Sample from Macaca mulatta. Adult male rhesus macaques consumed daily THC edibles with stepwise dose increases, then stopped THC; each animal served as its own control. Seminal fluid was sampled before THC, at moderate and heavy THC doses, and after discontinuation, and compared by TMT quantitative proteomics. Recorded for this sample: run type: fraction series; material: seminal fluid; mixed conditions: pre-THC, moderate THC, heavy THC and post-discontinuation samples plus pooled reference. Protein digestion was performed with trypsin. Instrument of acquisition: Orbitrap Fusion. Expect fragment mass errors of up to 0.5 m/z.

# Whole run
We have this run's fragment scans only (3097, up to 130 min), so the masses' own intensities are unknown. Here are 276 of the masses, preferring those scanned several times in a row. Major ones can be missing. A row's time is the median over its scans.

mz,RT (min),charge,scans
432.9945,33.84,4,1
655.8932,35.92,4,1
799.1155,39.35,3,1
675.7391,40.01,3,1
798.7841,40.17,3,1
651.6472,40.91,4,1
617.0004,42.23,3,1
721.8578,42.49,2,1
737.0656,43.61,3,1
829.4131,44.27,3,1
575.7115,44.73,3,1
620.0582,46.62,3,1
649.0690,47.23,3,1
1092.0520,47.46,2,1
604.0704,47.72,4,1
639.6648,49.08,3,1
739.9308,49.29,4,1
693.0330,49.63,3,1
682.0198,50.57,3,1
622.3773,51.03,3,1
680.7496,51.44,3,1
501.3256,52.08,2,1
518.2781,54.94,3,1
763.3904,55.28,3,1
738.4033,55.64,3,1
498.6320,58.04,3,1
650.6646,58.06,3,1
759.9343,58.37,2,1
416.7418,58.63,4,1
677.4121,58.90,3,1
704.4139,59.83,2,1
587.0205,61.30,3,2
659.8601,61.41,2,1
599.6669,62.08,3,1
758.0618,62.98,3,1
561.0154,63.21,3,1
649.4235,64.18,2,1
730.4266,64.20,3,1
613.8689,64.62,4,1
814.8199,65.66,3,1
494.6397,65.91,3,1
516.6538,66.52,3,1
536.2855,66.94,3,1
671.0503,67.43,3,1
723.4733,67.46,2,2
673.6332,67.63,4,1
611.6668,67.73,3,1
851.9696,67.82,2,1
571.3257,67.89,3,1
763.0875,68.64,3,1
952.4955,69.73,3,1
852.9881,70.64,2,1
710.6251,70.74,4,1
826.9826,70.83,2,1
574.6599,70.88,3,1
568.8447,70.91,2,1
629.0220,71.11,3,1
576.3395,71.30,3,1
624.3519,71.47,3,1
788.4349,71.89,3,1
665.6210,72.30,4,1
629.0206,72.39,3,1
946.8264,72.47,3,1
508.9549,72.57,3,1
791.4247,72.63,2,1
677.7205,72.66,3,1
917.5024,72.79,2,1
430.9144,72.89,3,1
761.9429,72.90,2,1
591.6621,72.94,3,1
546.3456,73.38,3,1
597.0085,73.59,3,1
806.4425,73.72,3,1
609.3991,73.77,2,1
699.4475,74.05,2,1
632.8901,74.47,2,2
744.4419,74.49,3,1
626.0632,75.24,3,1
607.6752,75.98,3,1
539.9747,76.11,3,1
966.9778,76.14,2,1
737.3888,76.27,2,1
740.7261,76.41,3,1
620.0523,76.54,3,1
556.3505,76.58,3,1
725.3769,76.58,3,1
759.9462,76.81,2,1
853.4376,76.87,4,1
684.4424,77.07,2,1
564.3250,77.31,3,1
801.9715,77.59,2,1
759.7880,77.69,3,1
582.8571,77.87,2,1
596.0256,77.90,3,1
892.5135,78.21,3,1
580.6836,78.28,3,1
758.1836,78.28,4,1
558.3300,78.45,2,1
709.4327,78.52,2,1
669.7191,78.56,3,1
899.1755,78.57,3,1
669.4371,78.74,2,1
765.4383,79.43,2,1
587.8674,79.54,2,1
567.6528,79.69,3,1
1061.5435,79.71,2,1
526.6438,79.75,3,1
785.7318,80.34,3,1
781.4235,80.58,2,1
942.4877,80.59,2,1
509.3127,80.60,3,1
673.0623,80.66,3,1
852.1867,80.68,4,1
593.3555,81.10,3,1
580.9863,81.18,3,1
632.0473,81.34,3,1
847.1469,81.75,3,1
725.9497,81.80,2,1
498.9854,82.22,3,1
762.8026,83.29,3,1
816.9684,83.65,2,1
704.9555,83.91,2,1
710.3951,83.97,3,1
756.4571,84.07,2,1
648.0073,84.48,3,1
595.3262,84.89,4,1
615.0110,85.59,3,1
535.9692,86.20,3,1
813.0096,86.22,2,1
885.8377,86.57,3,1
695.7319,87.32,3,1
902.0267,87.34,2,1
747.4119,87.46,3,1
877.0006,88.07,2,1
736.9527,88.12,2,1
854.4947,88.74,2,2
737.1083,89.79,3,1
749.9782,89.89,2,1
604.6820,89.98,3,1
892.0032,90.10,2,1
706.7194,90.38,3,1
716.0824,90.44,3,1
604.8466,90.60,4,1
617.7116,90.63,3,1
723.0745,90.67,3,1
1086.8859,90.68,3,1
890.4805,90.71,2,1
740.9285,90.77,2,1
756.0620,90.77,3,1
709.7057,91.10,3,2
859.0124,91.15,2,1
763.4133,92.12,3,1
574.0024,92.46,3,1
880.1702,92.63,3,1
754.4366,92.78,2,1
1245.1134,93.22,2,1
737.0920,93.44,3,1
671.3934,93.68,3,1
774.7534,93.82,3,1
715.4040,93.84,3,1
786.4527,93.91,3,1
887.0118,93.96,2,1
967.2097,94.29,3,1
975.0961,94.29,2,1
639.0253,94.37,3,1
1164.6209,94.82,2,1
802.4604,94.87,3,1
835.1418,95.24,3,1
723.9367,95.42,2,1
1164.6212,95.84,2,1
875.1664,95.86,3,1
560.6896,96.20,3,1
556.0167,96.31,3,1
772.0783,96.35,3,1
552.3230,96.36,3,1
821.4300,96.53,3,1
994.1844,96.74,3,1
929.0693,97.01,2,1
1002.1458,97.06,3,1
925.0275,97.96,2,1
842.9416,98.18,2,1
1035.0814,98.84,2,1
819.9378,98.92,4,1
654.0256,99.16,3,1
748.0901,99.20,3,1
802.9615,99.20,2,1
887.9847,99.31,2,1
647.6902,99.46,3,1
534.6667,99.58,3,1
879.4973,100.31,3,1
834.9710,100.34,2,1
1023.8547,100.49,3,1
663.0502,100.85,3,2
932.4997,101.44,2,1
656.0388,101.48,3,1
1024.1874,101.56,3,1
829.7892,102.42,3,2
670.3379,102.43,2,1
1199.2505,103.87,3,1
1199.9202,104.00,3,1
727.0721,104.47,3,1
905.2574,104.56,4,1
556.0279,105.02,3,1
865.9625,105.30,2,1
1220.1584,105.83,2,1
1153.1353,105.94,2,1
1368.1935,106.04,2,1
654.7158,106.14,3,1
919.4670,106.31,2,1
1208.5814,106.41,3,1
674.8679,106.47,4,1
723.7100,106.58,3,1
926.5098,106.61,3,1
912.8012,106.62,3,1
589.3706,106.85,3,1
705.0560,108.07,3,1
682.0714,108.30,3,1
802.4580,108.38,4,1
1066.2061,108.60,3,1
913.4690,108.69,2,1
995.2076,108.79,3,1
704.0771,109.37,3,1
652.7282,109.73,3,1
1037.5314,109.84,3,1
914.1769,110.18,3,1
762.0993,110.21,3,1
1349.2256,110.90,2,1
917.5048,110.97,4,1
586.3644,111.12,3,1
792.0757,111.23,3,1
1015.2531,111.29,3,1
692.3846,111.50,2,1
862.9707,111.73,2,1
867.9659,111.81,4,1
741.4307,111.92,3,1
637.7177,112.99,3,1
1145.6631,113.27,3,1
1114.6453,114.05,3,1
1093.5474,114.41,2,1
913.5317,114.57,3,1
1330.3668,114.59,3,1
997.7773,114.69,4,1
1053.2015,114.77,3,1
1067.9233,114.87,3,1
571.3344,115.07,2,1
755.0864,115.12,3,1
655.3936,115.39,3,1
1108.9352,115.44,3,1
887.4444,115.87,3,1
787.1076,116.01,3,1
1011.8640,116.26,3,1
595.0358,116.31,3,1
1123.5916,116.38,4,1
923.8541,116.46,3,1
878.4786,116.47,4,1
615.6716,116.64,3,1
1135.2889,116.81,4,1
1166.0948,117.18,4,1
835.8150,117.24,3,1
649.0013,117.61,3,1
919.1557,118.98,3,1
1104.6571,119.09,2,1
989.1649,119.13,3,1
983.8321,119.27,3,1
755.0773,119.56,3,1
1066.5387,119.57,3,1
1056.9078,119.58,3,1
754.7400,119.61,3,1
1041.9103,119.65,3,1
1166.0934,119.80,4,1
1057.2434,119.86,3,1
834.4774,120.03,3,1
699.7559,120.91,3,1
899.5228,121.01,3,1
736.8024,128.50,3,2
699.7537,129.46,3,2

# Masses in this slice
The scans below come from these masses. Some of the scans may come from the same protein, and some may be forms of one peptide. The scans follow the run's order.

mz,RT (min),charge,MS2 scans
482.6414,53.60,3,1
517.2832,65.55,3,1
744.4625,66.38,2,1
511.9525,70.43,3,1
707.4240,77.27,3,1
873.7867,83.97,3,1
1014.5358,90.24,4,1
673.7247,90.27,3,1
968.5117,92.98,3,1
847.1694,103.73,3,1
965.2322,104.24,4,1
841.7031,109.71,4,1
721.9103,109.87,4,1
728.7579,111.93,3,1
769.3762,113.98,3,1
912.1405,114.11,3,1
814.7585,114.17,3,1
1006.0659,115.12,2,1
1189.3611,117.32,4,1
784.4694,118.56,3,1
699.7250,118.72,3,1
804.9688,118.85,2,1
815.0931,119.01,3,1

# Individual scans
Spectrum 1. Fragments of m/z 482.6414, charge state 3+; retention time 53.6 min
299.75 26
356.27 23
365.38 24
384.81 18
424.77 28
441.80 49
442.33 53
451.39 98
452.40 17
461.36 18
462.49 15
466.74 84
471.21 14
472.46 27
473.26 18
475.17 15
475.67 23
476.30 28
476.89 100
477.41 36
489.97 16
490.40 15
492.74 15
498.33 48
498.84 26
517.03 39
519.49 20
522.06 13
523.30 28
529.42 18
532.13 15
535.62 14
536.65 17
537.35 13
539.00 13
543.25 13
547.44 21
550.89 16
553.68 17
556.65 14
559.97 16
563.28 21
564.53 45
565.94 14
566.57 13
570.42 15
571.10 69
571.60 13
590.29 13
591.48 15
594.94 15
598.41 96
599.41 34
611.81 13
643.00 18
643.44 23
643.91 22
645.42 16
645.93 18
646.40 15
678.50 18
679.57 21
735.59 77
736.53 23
Peak labels: 451.39 y1, 564.53 y2, 678.50 y3, 735.59 y4, 522.06 y7^2+, 461.36 b2, 598.41 b3, 356.27 b4^2+, 384.81 b5^2+, 441.80 b6^2+, 498.33 b7^2+, 570.42 a3, 476.89 prec-H2O^3+, 452.40 y1 isotope, 599.41 b3 isotope, 736.53 y4 isotope
Sequence: (tmtpro)-VGHIGNLK(tmtpro) (confidence 99%)
Source protein: Vacuolar protein sorting 13 homolog A (VPS13A, A0A5F7ZZN0)

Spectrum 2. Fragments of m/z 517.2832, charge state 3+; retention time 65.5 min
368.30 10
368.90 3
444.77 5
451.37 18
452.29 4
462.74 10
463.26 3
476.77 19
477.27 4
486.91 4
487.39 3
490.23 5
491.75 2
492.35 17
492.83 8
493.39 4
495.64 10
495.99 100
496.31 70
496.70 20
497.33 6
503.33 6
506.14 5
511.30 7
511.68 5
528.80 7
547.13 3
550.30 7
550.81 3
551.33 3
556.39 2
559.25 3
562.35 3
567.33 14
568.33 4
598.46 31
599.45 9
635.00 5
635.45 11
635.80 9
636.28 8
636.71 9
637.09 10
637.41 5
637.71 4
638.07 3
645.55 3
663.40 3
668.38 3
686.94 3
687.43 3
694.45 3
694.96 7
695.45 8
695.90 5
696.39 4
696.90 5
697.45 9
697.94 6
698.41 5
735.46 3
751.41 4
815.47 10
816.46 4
Peak labels: 451.37 y1, 598.46 y2, 735.46 y3, 368.30 y3^2+, 492.35 y5^2+, 567.33 b2, 668.38 b3, 815.47 b4, 476.77 b5^2+, 568.33 b2 isotope, 599.45 y2 isotope, 816.46 b4 isotope
Sequence: (tmtpro)-M(ox)DTFHFK(tmtpro) (confidence 99%)
Source protein: Plasma protease C1 inhibitor (SERPING1, F7F4G6)

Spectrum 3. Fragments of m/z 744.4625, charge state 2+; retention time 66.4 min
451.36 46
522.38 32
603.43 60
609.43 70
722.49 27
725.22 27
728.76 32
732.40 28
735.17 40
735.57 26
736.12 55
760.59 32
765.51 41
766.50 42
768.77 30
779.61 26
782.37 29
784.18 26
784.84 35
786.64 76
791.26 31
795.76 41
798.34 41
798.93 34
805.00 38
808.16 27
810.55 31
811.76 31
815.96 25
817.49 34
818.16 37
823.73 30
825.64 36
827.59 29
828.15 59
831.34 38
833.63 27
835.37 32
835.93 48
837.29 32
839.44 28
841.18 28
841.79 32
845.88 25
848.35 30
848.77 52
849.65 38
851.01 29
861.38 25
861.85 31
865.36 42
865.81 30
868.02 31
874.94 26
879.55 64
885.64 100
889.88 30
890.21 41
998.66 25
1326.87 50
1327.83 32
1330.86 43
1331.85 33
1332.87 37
Peak labels: 451.36 y1, 522.38 y2, 609.43 y3, 722.49 y4, 885.64 y5, 998.66 y6, 603.43 b3, 766.50 b4, 879.55 b5, 735.57 prec-H2O^2+
Sequence: (tmtpro)-NAIYLSAK(tmtpro) (confidence 99%)
Source protein: Plasma protease C1 inhibitor (SERPING1, F7F4G6)

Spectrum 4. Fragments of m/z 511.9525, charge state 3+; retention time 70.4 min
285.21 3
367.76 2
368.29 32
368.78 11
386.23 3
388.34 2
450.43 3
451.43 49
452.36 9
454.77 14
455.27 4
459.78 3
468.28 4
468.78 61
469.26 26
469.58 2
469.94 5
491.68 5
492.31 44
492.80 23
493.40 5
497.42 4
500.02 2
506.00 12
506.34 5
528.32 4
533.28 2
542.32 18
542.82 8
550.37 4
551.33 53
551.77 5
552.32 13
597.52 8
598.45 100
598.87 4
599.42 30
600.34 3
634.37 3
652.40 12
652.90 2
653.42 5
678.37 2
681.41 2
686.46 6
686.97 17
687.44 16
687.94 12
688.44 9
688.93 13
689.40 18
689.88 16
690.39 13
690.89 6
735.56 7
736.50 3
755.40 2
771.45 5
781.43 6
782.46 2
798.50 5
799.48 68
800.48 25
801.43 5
Against scan 2, the neutral mass is about 15.99 Da lighter. Recurring here: scan 2's y1, y2, y3, y3^2+ and y5^2+. Shifted by that mass, divided by the ion's charge: scan 2's b2 to 551.33, b3 to 652.40, b4 to 799.48, b5^2+ to 468.78.
Peak labels: 451.43 y1, 598.45 y2, 735.56 y3, 368.29 y3^2+, 492.31 y5^2+, 551.33 b2, 652.40 b3, 799.48 b4, 468.78 b5^2+, 542.32 b6^2+, 634.37 b3-H2O, 781.43 b4-H2O, 506.00 prec-H2O^3+, 452.36 y1 isotope, 736.50 y3 isotope, 782.46 b4-H2O isotope, 800.48 b4 isotope
Sequence: (tmtpro)-MDTFHFK(tmtpro) (confidence 98%)
Source protein: Plasma protease C1 inhibitor (SERPING1, F7F4G6)

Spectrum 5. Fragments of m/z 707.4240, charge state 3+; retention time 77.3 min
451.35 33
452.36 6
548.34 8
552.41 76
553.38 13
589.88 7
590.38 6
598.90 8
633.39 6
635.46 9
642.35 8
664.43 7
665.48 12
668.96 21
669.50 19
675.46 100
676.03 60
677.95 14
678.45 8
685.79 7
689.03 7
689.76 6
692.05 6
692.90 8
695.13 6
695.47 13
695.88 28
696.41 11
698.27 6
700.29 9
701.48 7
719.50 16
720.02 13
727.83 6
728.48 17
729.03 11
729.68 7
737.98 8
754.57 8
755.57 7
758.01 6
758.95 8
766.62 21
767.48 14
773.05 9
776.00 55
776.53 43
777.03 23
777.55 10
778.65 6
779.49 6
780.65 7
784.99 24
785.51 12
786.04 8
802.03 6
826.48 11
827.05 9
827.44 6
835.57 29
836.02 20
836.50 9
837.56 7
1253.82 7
Peak labels: 451.35 y1, 552.41 y2, 665.48 y3, 766.62 y4, 548.34 b7^2+, 598.90 b8^2+, 677.95 b10^2+, 728.48 b11^2+, 784.99 b12^2+, 719.50 b11-H2O^2+, 776.00 b12-H2O^2+, 642.35 b9^2+ or a3, 826.48 b13-H2O^2+ or a5, 452.36 y1 isotope, 553.38 y2 isotope
Sequence: (tmtpro)-EVHLAQLTSATLTK(tmtpro) (confidence 99%)
Source protein: Vacuolar protein sorting 13 homolog A (VPS13A, A0A5F7ZZN0)

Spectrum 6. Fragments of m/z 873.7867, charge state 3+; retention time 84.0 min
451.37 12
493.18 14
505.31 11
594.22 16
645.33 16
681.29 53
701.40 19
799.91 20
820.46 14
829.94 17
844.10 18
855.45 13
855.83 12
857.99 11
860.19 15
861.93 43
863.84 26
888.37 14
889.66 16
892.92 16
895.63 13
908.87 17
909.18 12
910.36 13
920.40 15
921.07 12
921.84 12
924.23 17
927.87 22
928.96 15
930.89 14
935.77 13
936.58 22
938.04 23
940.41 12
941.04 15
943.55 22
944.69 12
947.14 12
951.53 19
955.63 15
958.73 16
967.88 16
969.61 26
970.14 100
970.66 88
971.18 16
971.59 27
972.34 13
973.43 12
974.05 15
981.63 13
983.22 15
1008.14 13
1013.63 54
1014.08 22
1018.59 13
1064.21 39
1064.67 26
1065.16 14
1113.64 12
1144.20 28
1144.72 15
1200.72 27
Peak labels: 493.18 y4, 594.22 y5, 681.29 y6, 1113.64 y7, 1200.72 y8, 505.31 b2, 970.14 b12^2+, 1013.63 b13^2+, 1064.21 b14^2+, 1144.20 b15^2+, 955.63 b6-H2O
Sequence: (tmtpro)-TVPWQGTMTLSK(tmtpro)STC(cam)QDA (confidence 65%)
Source protein: Cystatin-C (CST3, O19092), if the peptide is right

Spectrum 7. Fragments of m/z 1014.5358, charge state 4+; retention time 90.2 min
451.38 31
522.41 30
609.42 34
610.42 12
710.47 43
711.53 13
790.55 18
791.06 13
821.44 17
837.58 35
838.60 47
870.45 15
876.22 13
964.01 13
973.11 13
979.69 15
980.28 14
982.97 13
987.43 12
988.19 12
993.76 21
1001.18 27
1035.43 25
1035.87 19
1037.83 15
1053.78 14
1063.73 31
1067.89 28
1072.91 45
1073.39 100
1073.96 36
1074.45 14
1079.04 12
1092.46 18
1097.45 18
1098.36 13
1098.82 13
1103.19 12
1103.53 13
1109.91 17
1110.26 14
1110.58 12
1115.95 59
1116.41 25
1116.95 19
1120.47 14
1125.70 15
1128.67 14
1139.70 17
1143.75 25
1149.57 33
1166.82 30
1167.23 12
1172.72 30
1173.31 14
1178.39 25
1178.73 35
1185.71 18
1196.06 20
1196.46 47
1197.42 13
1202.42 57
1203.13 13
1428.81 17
Peak labels: 451.38 y1, 522.41 y2, 609.42 y3, 710.47 y4, 838.60 y5, 1166.82 y8, 1428.81 y10, 1063.73 b13^2+, 1115.95 b24^3+, 1149.57 b25^3+, 610.42 y3 isotope, 711.53 y4 isotope
Sequence: (tmtpro)-K(tmtpro)GDVVHC(cam)WYTGTLQDGTVFDTNIQTSAK(tmtpro) selected as M+1 (confidence 80%) / (tmtpro)-K(tmtpro)GDVVHC(cam)WYTGTLQ(deam)DGTVFDTNIQTSAK(tmtpro) (confidence 10%)
A deamidated peptide is hard to tell from a heavier isotope of the unmodified one.
Source protein: peptidylprolyl isomerase (FKBP3, F7G0S7)

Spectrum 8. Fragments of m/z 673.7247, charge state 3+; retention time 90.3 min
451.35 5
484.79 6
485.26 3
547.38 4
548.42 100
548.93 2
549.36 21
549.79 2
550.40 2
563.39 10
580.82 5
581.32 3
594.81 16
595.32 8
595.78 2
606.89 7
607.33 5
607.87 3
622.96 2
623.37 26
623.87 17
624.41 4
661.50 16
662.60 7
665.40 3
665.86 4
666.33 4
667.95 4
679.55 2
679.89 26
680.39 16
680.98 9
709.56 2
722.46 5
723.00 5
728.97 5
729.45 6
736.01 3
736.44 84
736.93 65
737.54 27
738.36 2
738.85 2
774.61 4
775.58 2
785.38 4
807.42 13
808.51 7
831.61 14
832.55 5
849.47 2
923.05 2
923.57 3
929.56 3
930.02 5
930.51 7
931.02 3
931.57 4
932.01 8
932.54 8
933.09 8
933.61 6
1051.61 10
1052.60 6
Peak labels: 451.35 y1, 548.42 y2, 547.38 b2, 774.61 b4, 736.44 b10^2+, 661.50 y3 or b3, 679.89 y9^2+ or b9^2+
Sequence: (tmtpro)-ELNLNNIENIPK(tmtpro) (confidence 60%) / (tmtpro)-GSTMYSTLGRIPK(tmtpro) (confidence 5%)
The evidence is split between these peptides.
Source protein: Leiomodin-3 (LMOD3, F7FCR8), if the peptide is right

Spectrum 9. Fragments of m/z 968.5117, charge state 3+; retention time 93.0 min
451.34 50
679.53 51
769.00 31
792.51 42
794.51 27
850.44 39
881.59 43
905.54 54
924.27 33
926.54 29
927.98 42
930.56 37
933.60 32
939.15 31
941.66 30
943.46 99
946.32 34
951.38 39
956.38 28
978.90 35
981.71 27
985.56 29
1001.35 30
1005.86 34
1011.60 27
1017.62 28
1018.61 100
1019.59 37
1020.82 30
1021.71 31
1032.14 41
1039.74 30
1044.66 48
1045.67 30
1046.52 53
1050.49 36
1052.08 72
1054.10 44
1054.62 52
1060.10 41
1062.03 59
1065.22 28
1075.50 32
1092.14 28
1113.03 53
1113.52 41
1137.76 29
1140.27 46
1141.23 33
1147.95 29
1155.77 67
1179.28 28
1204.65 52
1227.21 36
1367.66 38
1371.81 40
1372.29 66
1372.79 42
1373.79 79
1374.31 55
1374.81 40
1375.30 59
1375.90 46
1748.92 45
Peak labels: 451.34 y1, 679.53 y3, 794.51 y4, 881.59 y5, 1044.66 y6, 1204.65 y7, 1367.66 y8, 1748.92 y12, 943.46 y13^2+, 792.51 b5, 905.54 b6, 1018.61 b7, 1155.77 b8, 769.00 b12^2+, 850.44 b13^2+, 930.56 b14^2+, 1113.03 b17^2+, 1227.21 b19^2+, 1137.76 b8-H2O, 1019.59 b7 isotope, 1045.67 y6 isotope
Sequence: (tmtpro)-GPGLYLIHGPNLYC(cam)YSDVEK(tmtpro) (confidence 99%)
Source protein: Hemopexin (EGK_06541, G7NE15)

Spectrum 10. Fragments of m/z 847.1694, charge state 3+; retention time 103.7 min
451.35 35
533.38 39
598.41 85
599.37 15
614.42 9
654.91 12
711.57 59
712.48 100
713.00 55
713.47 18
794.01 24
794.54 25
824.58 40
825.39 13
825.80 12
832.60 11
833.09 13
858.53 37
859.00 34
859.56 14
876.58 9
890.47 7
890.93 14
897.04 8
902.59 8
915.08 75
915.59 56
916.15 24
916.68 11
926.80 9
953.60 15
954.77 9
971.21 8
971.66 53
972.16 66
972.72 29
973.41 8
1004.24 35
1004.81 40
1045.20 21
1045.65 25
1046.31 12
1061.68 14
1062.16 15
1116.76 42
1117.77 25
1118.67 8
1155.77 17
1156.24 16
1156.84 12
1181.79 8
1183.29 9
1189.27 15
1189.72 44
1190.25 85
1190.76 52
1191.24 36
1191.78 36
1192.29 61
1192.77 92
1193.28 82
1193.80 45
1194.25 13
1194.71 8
Peak labels: 451.35 y1, 598.41 y2, 711.57 y3, 824.58 y4, 953.60 y5, 1116.76 y6, 832.60 y8^2+, 897.04 y9^2+, 1004.24 y11^2+, 1061.68 y12^2+, 533.38 b2, 876.58 b5, 654.91 b6^2+, 712.48 b7^2+, 794.01 b8^2+, 915.08 b10^2+, 971.66 b11^2+, 1045.20 b12^2+, 858.53 b9^2+ or b5-H2O, 599.37 y2 isotope, 825.39 y4 isotope, 954.77 y5 isotope, 1117.77 y6 isotope
Sequence: (tmtpro)-LDLTEK(tmtpro)DYEILFK(tmtpro) (confidence 99%)
Source protein: folate gamma-glutamyl hydrolase (GGH, F7E4X1)

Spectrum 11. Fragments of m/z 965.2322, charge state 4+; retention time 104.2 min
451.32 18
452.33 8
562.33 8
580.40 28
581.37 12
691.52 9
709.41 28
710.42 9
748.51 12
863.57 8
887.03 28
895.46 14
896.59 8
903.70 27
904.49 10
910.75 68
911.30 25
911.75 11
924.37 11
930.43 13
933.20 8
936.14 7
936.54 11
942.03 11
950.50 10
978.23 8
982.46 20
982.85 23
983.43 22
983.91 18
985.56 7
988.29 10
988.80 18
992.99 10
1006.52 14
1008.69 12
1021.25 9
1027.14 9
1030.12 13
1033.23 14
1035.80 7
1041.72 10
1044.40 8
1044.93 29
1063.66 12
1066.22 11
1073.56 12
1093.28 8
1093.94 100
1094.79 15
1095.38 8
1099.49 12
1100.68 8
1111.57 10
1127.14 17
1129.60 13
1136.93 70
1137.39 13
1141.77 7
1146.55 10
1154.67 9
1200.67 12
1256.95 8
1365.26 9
Peak labels: 451.32 y1, 580.40 y2, 709.41 y3, 895.46 y4, 982.46 y5, 1129.60 y6, 1200.67 y7, 1027.14 y16^2+, 1073.56 b6, 903.70 b12^2+, 1044.40 b15^2+, 1093.28 b16^2+, 1365.26 b22^2+, 910.75 b22^3+, 1093.94 b26^3+, 562.33 y2-H2O, 1136.93 b17^2+ or b27^3+, 581.37 y2 isotope, 710.42 y3 isotope, 896.59 y4 isotope
Sequence: (tmtpro)-DGWHSWPIAHQWPQGPSTVDAAFSWEEK(tmtpro) (confidence 99%)
Source protein: Hemopexin (EGK_06541, G7NE15)

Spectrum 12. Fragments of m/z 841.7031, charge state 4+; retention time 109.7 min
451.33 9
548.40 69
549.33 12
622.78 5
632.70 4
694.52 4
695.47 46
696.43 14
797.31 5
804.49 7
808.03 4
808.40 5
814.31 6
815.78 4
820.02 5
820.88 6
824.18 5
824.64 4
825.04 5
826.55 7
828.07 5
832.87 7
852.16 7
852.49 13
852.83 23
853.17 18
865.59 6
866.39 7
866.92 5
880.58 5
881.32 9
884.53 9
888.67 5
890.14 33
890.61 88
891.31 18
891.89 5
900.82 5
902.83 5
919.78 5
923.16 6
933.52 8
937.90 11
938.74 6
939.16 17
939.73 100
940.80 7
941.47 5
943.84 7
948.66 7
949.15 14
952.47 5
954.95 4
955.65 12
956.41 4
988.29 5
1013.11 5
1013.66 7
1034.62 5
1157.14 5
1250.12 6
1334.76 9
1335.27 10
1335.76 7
Peak labels: 451.33 y1, 548.40 y2, 695.47 y3, 808.40 y4, 865.59 y5, 804.49 b4, 948.66 b11^2+, 1013.11 b12^2+, 1334.76 b18^2+, 1034.62 y6-NH3, 939.73 b11-H2O^2+, 549.33 y2 isotope, 696.43 y3 isotope
Sequence: (tmtpro)-LC(cam)IIAEC(cam)GELK(tmtpro)EGDDWGIFPK(tmtpro) selected as M+1 (confidence 90%)
Source protein: Peptidyl-prolyl cis-trans isomerase D (PPID, H9EVU2)

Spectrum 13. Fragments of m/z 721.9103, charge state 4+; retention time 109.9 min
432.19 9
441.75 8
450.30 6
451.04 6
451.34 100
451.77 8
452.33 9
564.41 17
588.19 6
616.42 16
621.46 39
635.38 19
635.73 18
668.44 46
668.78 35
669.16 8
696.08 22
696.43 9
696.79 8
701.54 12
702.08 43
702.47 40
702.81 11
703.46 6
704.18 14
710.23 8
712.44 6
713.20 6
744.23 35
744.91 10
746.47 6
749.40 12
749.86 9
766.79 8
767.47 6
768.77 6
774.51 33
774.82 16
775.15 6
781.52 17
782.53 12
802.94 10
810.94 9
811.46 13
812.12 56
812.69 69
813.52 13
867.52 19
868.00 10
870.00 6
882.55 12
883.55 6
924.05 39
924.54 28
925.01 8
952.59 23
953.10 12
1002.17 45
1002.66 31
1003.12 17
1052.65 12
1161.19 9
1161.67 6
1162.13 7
Peak labels: 451.34 y1, 564.41 y2, 621.46 y3, 781.52 y4, 882.55 y5, 441.75 y5^2+, 696.79 b10^2+, 810.94 b12^2+, 867.52 b13^2+, 924.05 b14^2+, 952.59 b15^2+, 1002.17 b16^2+, 1052.65 b17^2+, 1161.19 b19^2+, 774.51 b5-H2O, 883.55 y5 isotope
Sequence: (tmtpro)-TVMVGDRLDTDILLGVTC(cam)GLK(tmtpro) (confidence 99%)
Source protein: Glycerol-3-phosphate phosphatase (PGP, A0A5F7ZS74)

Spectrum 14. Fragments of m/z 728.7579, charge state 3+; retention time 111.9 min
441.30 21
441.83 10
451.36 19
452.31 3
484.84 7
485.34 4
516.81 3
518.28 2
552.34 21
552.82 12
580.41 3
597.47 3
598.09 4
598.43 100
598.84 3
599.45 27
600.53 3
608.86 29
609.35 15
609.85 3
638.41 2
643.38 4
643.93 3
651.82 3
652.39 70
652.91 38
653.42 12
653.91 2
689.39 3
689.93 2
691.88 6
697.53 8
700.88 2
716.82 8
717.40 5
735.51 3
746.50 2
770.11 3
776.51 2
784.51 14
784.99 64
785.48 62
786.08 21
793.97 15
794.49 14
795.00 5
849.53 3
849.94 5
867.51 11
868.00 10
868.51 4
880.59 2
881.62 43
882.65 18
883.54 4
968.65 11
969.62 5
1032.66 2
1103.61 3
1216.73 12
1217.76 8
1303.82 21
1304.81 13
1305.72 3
Peak labels: 451.36 y1, 598.43 y2, 697.53 y3, 784.51 y4, 881.62 y5, 441.30 y5^2+, 968.65 y6, 484.84 y6^2+, 1032.66 b6, 1103.61 b7, 552.34 b7^2+, 1216.73 b8, 608.86 b8^2+, 1303.82 b9, 652.39 b9^2+, 700.88 b10^2+, 793.97 b12^2+, 867.51 b13^2+, 580.41 y2-H2O, 643.38 b9-H2O^2+, 691.88 b10-H2O^2+, 735.51 b11-H2O^2+, 784.99 b12-H2O^2+, 452.31 y1 isotope, 882.65 y5 isotope, 969.62 y6 isotope, 1217.76 b8 isotope, 1304.81 b9 isotope
Sequence: (tmtpro)-LEDIEQALSPSVFK(tmtpro) (confidence 90%)
Source protein: Plasma protease C1 inhibitor (SERPING1, F7F4G6)

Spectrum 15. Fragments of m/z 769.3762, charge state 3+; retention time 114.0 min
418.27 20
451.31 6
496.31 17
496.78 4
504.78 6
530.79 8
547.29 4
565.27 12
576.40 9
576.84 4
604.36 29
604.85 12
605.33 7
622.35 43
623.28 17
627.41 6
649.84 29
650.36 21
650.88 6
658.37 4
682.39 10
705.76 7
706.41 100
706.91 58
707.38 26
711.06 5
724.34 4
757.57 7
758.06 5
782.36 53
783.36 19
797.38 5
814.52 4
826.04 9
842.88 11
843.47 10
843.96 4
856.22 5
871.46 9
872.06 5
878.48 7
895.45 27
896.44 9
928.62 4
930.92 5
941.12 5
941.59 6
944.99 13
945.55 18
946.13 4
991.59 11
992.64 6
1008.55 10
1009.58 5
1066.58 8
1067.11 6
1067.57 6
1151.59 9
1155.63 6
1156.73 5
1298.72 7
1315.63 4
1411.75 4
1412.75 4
Peak labels: 418.27 y3, 565.27 y4, 622.35 y5, 782.36 y6, 895.45 y7, 1008.55 y8, 504.78 y8^2+, 1155.63 y9, 1315.63 y10, 658.37 y10^2+, 878.48 b5, 991.59 b6, 1151.59 b7, 576.40 b7^2+, 1298.72 b8, 1411.75 b9, 706.41 b9^2+, 842.88 b11^2+, 944.99 b13^2+, 1066.58 b15^2+, 604.36 y5-H2O, 871.46 b12^2+ or y14-H2O^2+, 623.28 y5 isotope, 783.36 y6 isotope, 896.44 y7 isotope, 992.64 b6 isotope, 1009.58 y8 isotope, 1156.73 y9 isotope, 1412.75 b9 isotope
Sequence: (tmtpro)-ELC(cam)GNLC(cam)FLLC(cam)GFNER (confidence 99%)
Source protein: Lipase (LIPA, F7EC56)

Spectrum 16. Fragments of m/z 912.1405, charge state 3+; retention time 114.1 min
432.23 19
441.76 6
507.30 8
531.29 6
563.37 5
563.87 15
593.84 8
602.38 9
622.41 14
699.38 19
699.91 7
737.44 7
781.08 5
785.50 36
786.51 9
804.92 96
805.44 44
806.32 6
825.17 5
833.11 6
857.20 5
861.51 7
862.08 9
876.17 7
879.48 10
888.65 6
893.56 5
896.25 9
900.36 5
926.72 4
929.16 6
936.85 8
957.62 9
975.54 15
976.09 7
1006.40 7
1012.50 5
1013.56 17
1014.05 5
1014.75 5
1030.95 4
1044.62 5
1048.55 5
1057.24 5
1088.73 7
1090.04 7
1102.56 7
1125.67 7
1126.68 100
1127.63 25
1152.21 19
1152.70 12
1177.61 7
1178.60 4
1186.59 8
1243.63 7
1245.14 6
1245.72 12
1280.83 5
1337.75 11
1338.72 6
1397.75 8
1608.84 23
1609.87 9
Peak labels: 432.23 y3, 531.29 y4, 602.38 y5, 1186.59 y11, 593.84 y11^2+, 1243.63 y12, 1397.75 y14, 699.38 y14^2+, 1608.84 y17, 804.92 y17^2+, 861.51 y18^2+, 975.54 y20^2+, 1057.24 y21^2+, 622.41 b3, 785.50 b4, 1013.56 b6, 507.30 b6^2+, 1126.68 b7, 563.87 b7^2+, 1337.75 b10, 1102.56 b20^2+, 1152.21 b21^2+, 1245.14 b22^2+, 737.44 b12-H2O^2+, 786.51 b4 isotope, 1127.63 b7 isotope, 1338.72 b10 isotope, 1609.87 y17 isotope
Sequence: (tmtpro)-GFIYPMLPGGPGGPGSEDVAVWAR (confidence 99%)
Source protein: Multiple epidermal growth factor-like domains protein 8 (MEGF8, A0A1D5Q5S1)

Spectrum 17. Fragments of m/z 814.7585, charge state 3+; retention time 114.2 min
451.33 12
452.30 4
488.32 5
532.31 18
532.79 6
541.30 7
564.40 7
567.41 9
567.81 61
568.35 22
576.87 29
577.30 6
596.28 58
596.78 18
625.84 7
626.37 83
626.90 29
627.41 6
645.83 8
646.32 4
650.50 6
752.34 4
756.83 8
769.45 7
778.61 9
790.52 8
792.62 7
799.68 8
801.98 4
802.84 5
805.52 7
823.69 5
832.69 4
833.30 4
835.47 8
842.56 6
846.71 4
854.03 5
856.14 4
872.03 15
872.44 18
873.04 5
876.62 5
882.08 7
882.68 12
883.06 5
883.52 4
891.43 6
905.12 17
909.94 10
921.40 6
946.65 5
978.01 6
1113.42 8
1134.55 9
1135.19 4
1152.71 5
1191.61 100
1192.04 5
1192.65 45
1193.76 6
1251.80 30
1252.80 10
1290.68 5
Peak labels: 488.32 y4, 1191.61 y10, 596.28 y10^2+, 1290.68 y11, 645.83 y11^2+, 946.65 y18^2+, 650.50 b3, 778.61 b5, 1152.71 b9, 576.87 b9^2+, 1251.80 b10, 626.37 b10^2+, 790.52 b13^2+, 856.14 b14^2+, 1134.55 b19^2+ or b9-H2O, 1252.80 b10 isotope
Sequence: (tmtpro)-VFVGATDSAVPC(cam)AMMLELAR (confidence 90%)
Source protein: Glutaminyl-peptide cyclotransferase (QPCT, G7N9U7)

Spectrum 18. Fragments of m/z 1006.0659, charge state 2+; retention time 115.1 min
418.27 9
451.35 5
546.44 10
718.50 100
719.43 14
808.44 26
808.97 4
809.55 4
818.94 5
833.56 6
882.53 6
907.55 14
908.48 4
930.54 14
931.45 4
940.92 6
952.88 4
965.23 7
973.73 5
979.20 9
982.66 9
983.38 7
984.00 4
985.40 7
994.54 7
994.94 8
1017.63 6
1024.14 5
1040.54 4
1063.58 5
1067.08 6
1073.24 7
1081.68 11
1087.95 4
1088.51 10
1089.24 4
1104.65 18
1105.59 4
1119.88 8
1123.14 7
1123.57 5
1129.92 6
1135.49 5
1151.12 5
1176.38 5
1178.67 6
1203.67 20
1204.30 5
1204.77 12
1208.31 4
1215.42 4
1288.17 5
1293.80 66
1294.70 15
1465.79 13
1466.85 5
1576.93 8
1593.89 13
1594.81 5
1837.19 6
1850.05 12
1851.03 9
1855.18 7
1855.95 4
Peak labels: 718.50 y6, 833.56 y7, 930.54 y8, 1017.63 y9, 1104.65 y10, 1203.67 y11, 1465.79 y13, 1593.89 y14, 546.44 b2, 808.44 b4, 907.55 b5, 994.54 b6, 1081.68 b7, 1178.67 b8, 1293.80 b9, 1576.93 b12, 1837.19 b14, 1063.58 b7-H2O, 418.27 b1 or y3-NH3, 719.43 y6 isotope, 908.48 b5 isotope, 931.45 y8 isotope, 1105.59 y10 isotope, 1294.70 b9 isotope, 1466.85 y13 isotope, 1594.81 y14 isotope
Sequence: (tmtpro)-LQFDVSSPN(deam)GILLFR (confidence 98%)
Source protein: Exportin 7 (XPO7, F6RT93)

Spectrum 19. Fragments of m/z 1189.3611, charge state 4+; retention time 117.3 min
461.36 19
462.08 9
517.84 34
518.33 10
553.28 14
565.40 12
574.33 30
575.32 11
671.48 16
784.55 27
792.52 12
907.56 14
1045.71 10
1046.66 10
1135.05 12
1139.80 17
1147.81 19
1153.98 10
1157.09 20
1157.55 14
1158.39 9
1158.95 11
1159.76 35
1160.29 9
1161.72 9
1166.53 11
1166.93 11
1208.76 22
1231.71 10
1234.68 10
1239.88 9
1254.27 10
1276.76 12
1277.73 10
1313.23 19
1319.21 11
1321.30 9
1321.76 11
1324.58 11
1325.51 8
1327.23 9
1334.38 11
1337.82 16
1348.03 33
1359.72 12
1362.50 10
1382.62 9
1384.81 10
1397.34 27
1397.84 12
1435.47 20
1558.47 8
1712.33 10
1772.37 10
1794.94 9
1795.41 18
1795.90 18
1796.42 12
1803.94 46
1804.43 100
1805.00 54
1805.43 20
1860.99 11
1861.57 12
Peak labels: 565.40 y2, 792.52 y4, 907.56 y5, 1208.76 y8, 1337.82 y9, 1334.38 y20^2+, 1803.94 y28^2+, 461.36 b2, 671.48 b4, 784.55 b5, 517.84 b7^2+, 1147.81 b8, 574.33 b8^2+, 1139.80 b27^3+, 1397.34 b34^3+, 1794.94 y28-H2O^2+
Sequence: (tmtpro)-GVPILHLIPSPFPEVWHTM(ox)DDNEENLDESTIDNLNK(tmtpro) selected as M+1 (confidence 55%) / (tmtpro)-GVPILHLIPSPFPEVWHTM(ox)DDNEEN(deam)LDESTIDNLNK(tmtpro) (confidence 15%) / (tmtpro)-GVPILHLIPSPFPEVWHTM(ox)DDN(deam)EENLDESTIDNLNK(tmtpro) (confidence 15%)
Source protein: Glutaminyl-peptide cyclotransferase (QPCT, G7N9U7)

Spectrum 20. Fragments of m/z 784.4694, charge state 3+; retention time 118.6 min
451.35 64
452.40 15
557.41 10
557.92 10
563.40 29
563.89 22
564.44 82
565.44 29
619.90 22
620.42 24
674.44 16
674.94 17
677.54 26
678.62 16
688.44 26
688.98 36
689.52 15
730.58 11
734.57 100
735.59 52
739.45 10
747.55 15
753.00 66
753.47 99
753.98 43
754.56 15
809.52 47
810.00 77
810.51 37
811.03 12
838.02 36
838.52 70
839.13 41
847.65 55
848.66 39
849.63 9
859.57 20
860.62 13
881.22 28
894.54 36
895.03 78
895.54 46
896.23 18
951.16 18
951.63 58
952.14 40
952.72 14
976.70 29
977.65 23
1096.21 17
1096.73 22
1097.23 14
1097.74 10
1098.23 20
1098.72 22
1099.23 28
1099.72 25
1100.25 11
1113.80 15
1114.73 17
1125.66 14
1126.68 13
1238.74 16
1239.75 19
Peak labels: 451.35 y1, 564.44 y2, 677.54 y3, 734.57 y4, 847.65 y5, 976.70 y6, 1113.80 y7, 557.41 y7^2+, 730.58 b4, 859.57 b5, 1125.66 b7, 563.40 b7^2+, 1238.74 b8, 619.90 b8^2+, 688.44 b9^2+, 753.00 b10^2+, 809.52 b11^2+, 838.02 b12^2+, 894.54 b13^2+, 951.16 b14^2+, 1096.73 y7-NH3, 452.40 y1 isotope, 565.44 y2 isotope, 735.59 y4 isotope, 848.66 y5 isotope, 860.62 b5 isotope, 977.65 y6 isotope
Sequence: (tmtpro)-LQAIEHELHELGLLK(tmtpro) (confidence 99%)
Source protein: Glutaminyl-peptide cyclotransferase (QPCT, G7N9U7)

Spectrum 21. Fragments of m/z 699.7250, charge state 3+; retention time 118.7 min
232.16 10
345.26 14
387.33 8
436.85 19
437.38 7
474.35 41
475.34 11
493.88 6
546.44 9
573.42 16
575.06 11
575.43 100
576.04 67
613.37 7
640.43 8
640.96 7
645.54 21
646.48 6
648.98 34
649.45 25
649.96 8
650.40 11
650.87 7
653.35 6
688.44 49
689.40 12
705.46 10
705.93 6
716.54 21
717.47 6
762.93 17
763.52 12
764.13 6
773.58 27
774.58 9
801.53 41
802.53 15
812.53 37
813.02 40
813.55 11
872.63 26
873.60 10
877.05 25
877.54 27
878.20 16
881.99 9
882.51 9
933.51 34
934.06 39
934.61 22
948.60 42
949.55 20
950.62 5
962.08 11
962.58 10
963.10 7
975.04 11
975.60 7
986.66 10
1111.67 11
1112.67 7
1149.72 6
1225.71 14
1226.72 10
Peak labels: 232.16 y2, 345.26 y3, 474.35 y4, 573.42 y5, 688.44 y6, 801.53 y7, 948.60 y8, 1111.67 y9, 1225.71 y10, 613.37 y10^2+, 546.44 b2, 645.54 b3, 716.54 b4, 773.58 b5, 387.33 b5^2+, 872.63 b6, 986.66 b7, 493.88 b7^2+, 1149.72 b8, 575.43 b8^2+, 648.98 b9^2+, 705.46 b10^2+, 762.93 b11^2+, 812.53 b12^2+, 877.05 b13^2+, 933.51 b14^2+, 962.08 b15^2+, 475.34 y4 isotope, 646.48 b3 isotope, 689.40 y6 isotope, 717.47 b4 isotope, 774.58 b5 isotope, 802.53 y7 isotope, 873.60 b6 isotope, 949.55 y8 isotope, 1112.67 y9 isotope, 1226.72 y10 isotope
Sequence: (tmtpro)-QIVAGVNYFLDVELGR (confidence 99%)
Source protein: Cystatin-C (CST3, O19092)

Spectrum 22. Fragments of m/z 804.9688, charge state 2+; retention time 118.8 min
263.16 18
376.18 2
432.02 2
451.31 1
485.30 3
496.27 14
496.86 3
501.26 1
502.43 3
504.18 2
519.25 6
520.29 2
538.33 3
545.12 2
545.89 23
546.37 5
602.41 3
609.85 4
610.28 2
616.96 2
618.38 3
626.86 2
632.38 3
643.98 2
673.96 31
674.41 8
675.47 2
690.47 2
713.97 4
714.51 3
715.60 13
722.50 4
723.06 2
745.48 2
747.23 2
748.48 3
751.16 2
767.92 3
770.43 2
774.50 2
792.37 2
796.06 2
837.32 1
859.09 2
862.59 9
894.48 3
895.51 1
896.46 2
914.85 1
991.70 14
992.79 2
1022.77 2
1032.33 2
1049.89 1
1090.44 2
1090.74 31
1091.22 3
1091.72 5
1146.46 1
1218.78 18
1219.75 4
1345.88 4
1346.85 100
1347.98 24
Peak labels: 263.16 y2, 519.25 y4, 618.38 y5, 894.48 y7, 602.41 b3, 715.60 b4, 862.59 b5, 991.70 b6, 1090.74 b7, 1218.78 b8, 1346.85 b9, 520.29 y4 isotope, 895.51 y7 isotope, 992.79 b6 isotope, 1219.75 b8 isotope, 1347.98 b9 isotope
Sequence: (tmtpro)-ALLIFEVQQPF (confidence 99%)
Source protein: Plasma protease C1 inhibitor (SERPING1, F7F4G6)

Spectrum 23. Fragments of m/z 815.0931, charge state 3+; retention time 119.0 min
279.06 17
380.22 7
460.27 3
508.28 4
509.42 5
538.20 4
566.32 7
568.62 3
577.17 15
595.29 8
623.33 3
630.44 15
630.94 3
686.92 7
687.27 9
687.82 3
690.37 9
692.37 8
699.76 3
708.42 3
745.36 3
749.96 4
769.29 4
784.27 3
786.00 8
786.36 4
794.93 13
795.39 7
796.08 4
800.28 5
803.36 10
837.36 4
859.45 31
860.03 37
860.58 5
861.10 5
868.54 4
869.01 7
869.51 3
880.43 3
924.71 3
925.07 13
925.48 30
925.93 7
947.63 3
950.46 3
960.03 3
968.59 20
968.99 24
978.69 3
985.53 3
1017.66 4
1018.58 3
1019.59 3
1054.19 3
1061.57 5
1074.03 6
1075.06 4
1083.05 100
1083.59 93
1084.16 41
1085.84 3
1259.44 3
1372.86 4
Peak labels: 279.06 y2, 380.22 y3, 508.28 y4, 595.29 y5, 708.42 y6, 1017.66 b6, 630.44 b8^2+, 1372.86 b9, 687.27 b9^2+, 794.93 b11^2+, 868.54 b12^2+, 925.48 b13^2+, 968.99 b14^2+, 1083.05 b16^2+, 577.17 y5-H2O, 690.37 y6-H2O, 837.36 y7-H2O, 859.45 b12-H2O^2+
Sequence: (tmtpro)-LQADWVLEIDTFLSQTPY (confidence 90%)
Source protein: Glutaminyl-peptide cyclotransferase (QPCT, G7N9U7)

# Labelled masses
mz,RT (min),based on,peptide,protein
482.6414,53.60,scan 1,(tmtpro)-VGHIGNLK(tmtpro),VPS13A
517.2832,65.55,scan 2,(tmtpro)-M(ox)DTFHFK(tmtpro),SERPING1
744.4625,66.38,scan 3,(tmtpro)-NAIYLSAK(tmtpro),SERPING1
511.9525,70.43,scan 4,(tmtpro)-MDTFHFK(tmtpro),SERPING1
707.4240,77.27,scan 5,(tmtpro)-EVHLAQLTSATLTK(tmtpro),VPS13A
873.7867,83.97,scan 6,(tmtpro)-TVPWQGTMTLSK(tmtpro)STC(cam)QDA (uncertain),"CST3, if the peptide is right"
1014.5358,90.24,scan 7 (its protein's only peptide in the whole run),(tmtpro)-K(tmtpro)GDVVHC(cam)WYTGTLQDGTVFDTNIQTSAK(tmtpro) selected as M+1 (uncertain),FKBP3 (rests on one peptide)
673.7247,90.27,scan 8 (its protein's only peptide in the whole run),(tmtpro)-ELNLNNIENIPK(tmtpro) (uncertain),"LMOD3, if the peptide is right (rests on one peptide)"
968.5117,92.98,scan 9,(tmtpro)-GPGLYLIHGPNLYC(cam)YSDVEK(tmtpro),Hemopexin (G7NE15)
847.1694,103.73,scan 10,(tmtpro)-LDLTEK(tmtpro)DYEILFK(tmtpro),GGH
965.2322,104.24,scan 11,(tmtpro)-DGWHSWPIAHQWPQGPSTVDAAFSWEEK(tmtpro),Hemopexin (G7NE15)
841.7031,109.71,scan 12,(tmtpro)-LC(cam)IIAEC(cam)GELK(tmtpro)EGDDWGIFPK(tmtpro) selected as M+1,PPID
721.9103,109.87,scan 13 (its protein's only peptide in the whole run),(tmtpro)-TVMVGDRLDTDILLGVTC(cam)GLK(tmtpro),PGP (rests on one peptide)
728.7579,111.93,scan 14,(tmtpro)-LEDIEQALSPSVFK(tmtpro),SERPING1
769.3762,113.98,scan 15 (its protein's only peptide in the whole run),(tmtpro)-ELC(cam)GNLC(cam)FLLC(cam)GFNER,LIPA (rests on one peptide)
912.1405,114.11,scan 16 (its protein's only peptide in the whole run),(tmtpro)-GFIYPMLPGGPGGPGSEDVAVWAR,MEGF8 (rests on one peptide)
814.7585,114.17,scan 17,(tmtpro)-VFVGATDSAVPC(cam)AMMLELAR,QPCT
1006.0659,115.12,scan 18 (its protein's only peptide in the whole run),(tmtpro)-LQFDVSSPN(deam)GILLFR,XPO7 (rests on one peptide)
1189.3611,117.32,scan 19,(tmtpro)-GVPILHLIPSPFPEVWHTM(ox)DDNEENLDESTIDNLNK(tmtpro) selected as M+1 (modification uncertain),QPCT
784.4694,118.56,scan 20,(tmtpro)-LQAIEHELHELGLLK(tmtpro),QPCT
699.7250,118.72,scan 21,(tmtpro)-QIVAGVNYFLDVELGR,CST3
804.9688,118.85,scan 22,(tmtpro)-ALLIFEVQQPF,SERPING1
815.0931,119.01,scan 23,(tmtpro)-LQADWVLEIDTFLSQTPY,QPCT

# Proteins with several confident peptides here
- Scans 1 and 5: 2 peptides of Vacuolar protein sorting 13 homolog A (VPS13A, A0A5F7ZZN0). These scans cover residues 303-310 and 854-867 of its 3421 residues.
- Scans 2, 3, 4, 14 and 22: 4 peptides of Plasma protease C1 inhibitor (SERPING1, F7F4G6). These scans cover residues 418-425, 437-443, 494-507 and 594-604 of its 627 residues.
- Scans 9 and 11: 2 peptides of Hemopexin (EGK_06541, G7NE15). These scans cover residues 290-317 and 422-441 of its 462 residues.
- Scans 17, 19, 20 and 23: 4 peptides of Glutaminyl-peptide cyclotransferase (QPCT, G7N9U7). These scans cover residues 98-115, 153-172, 271-285 and 314-349 of its 361 residues.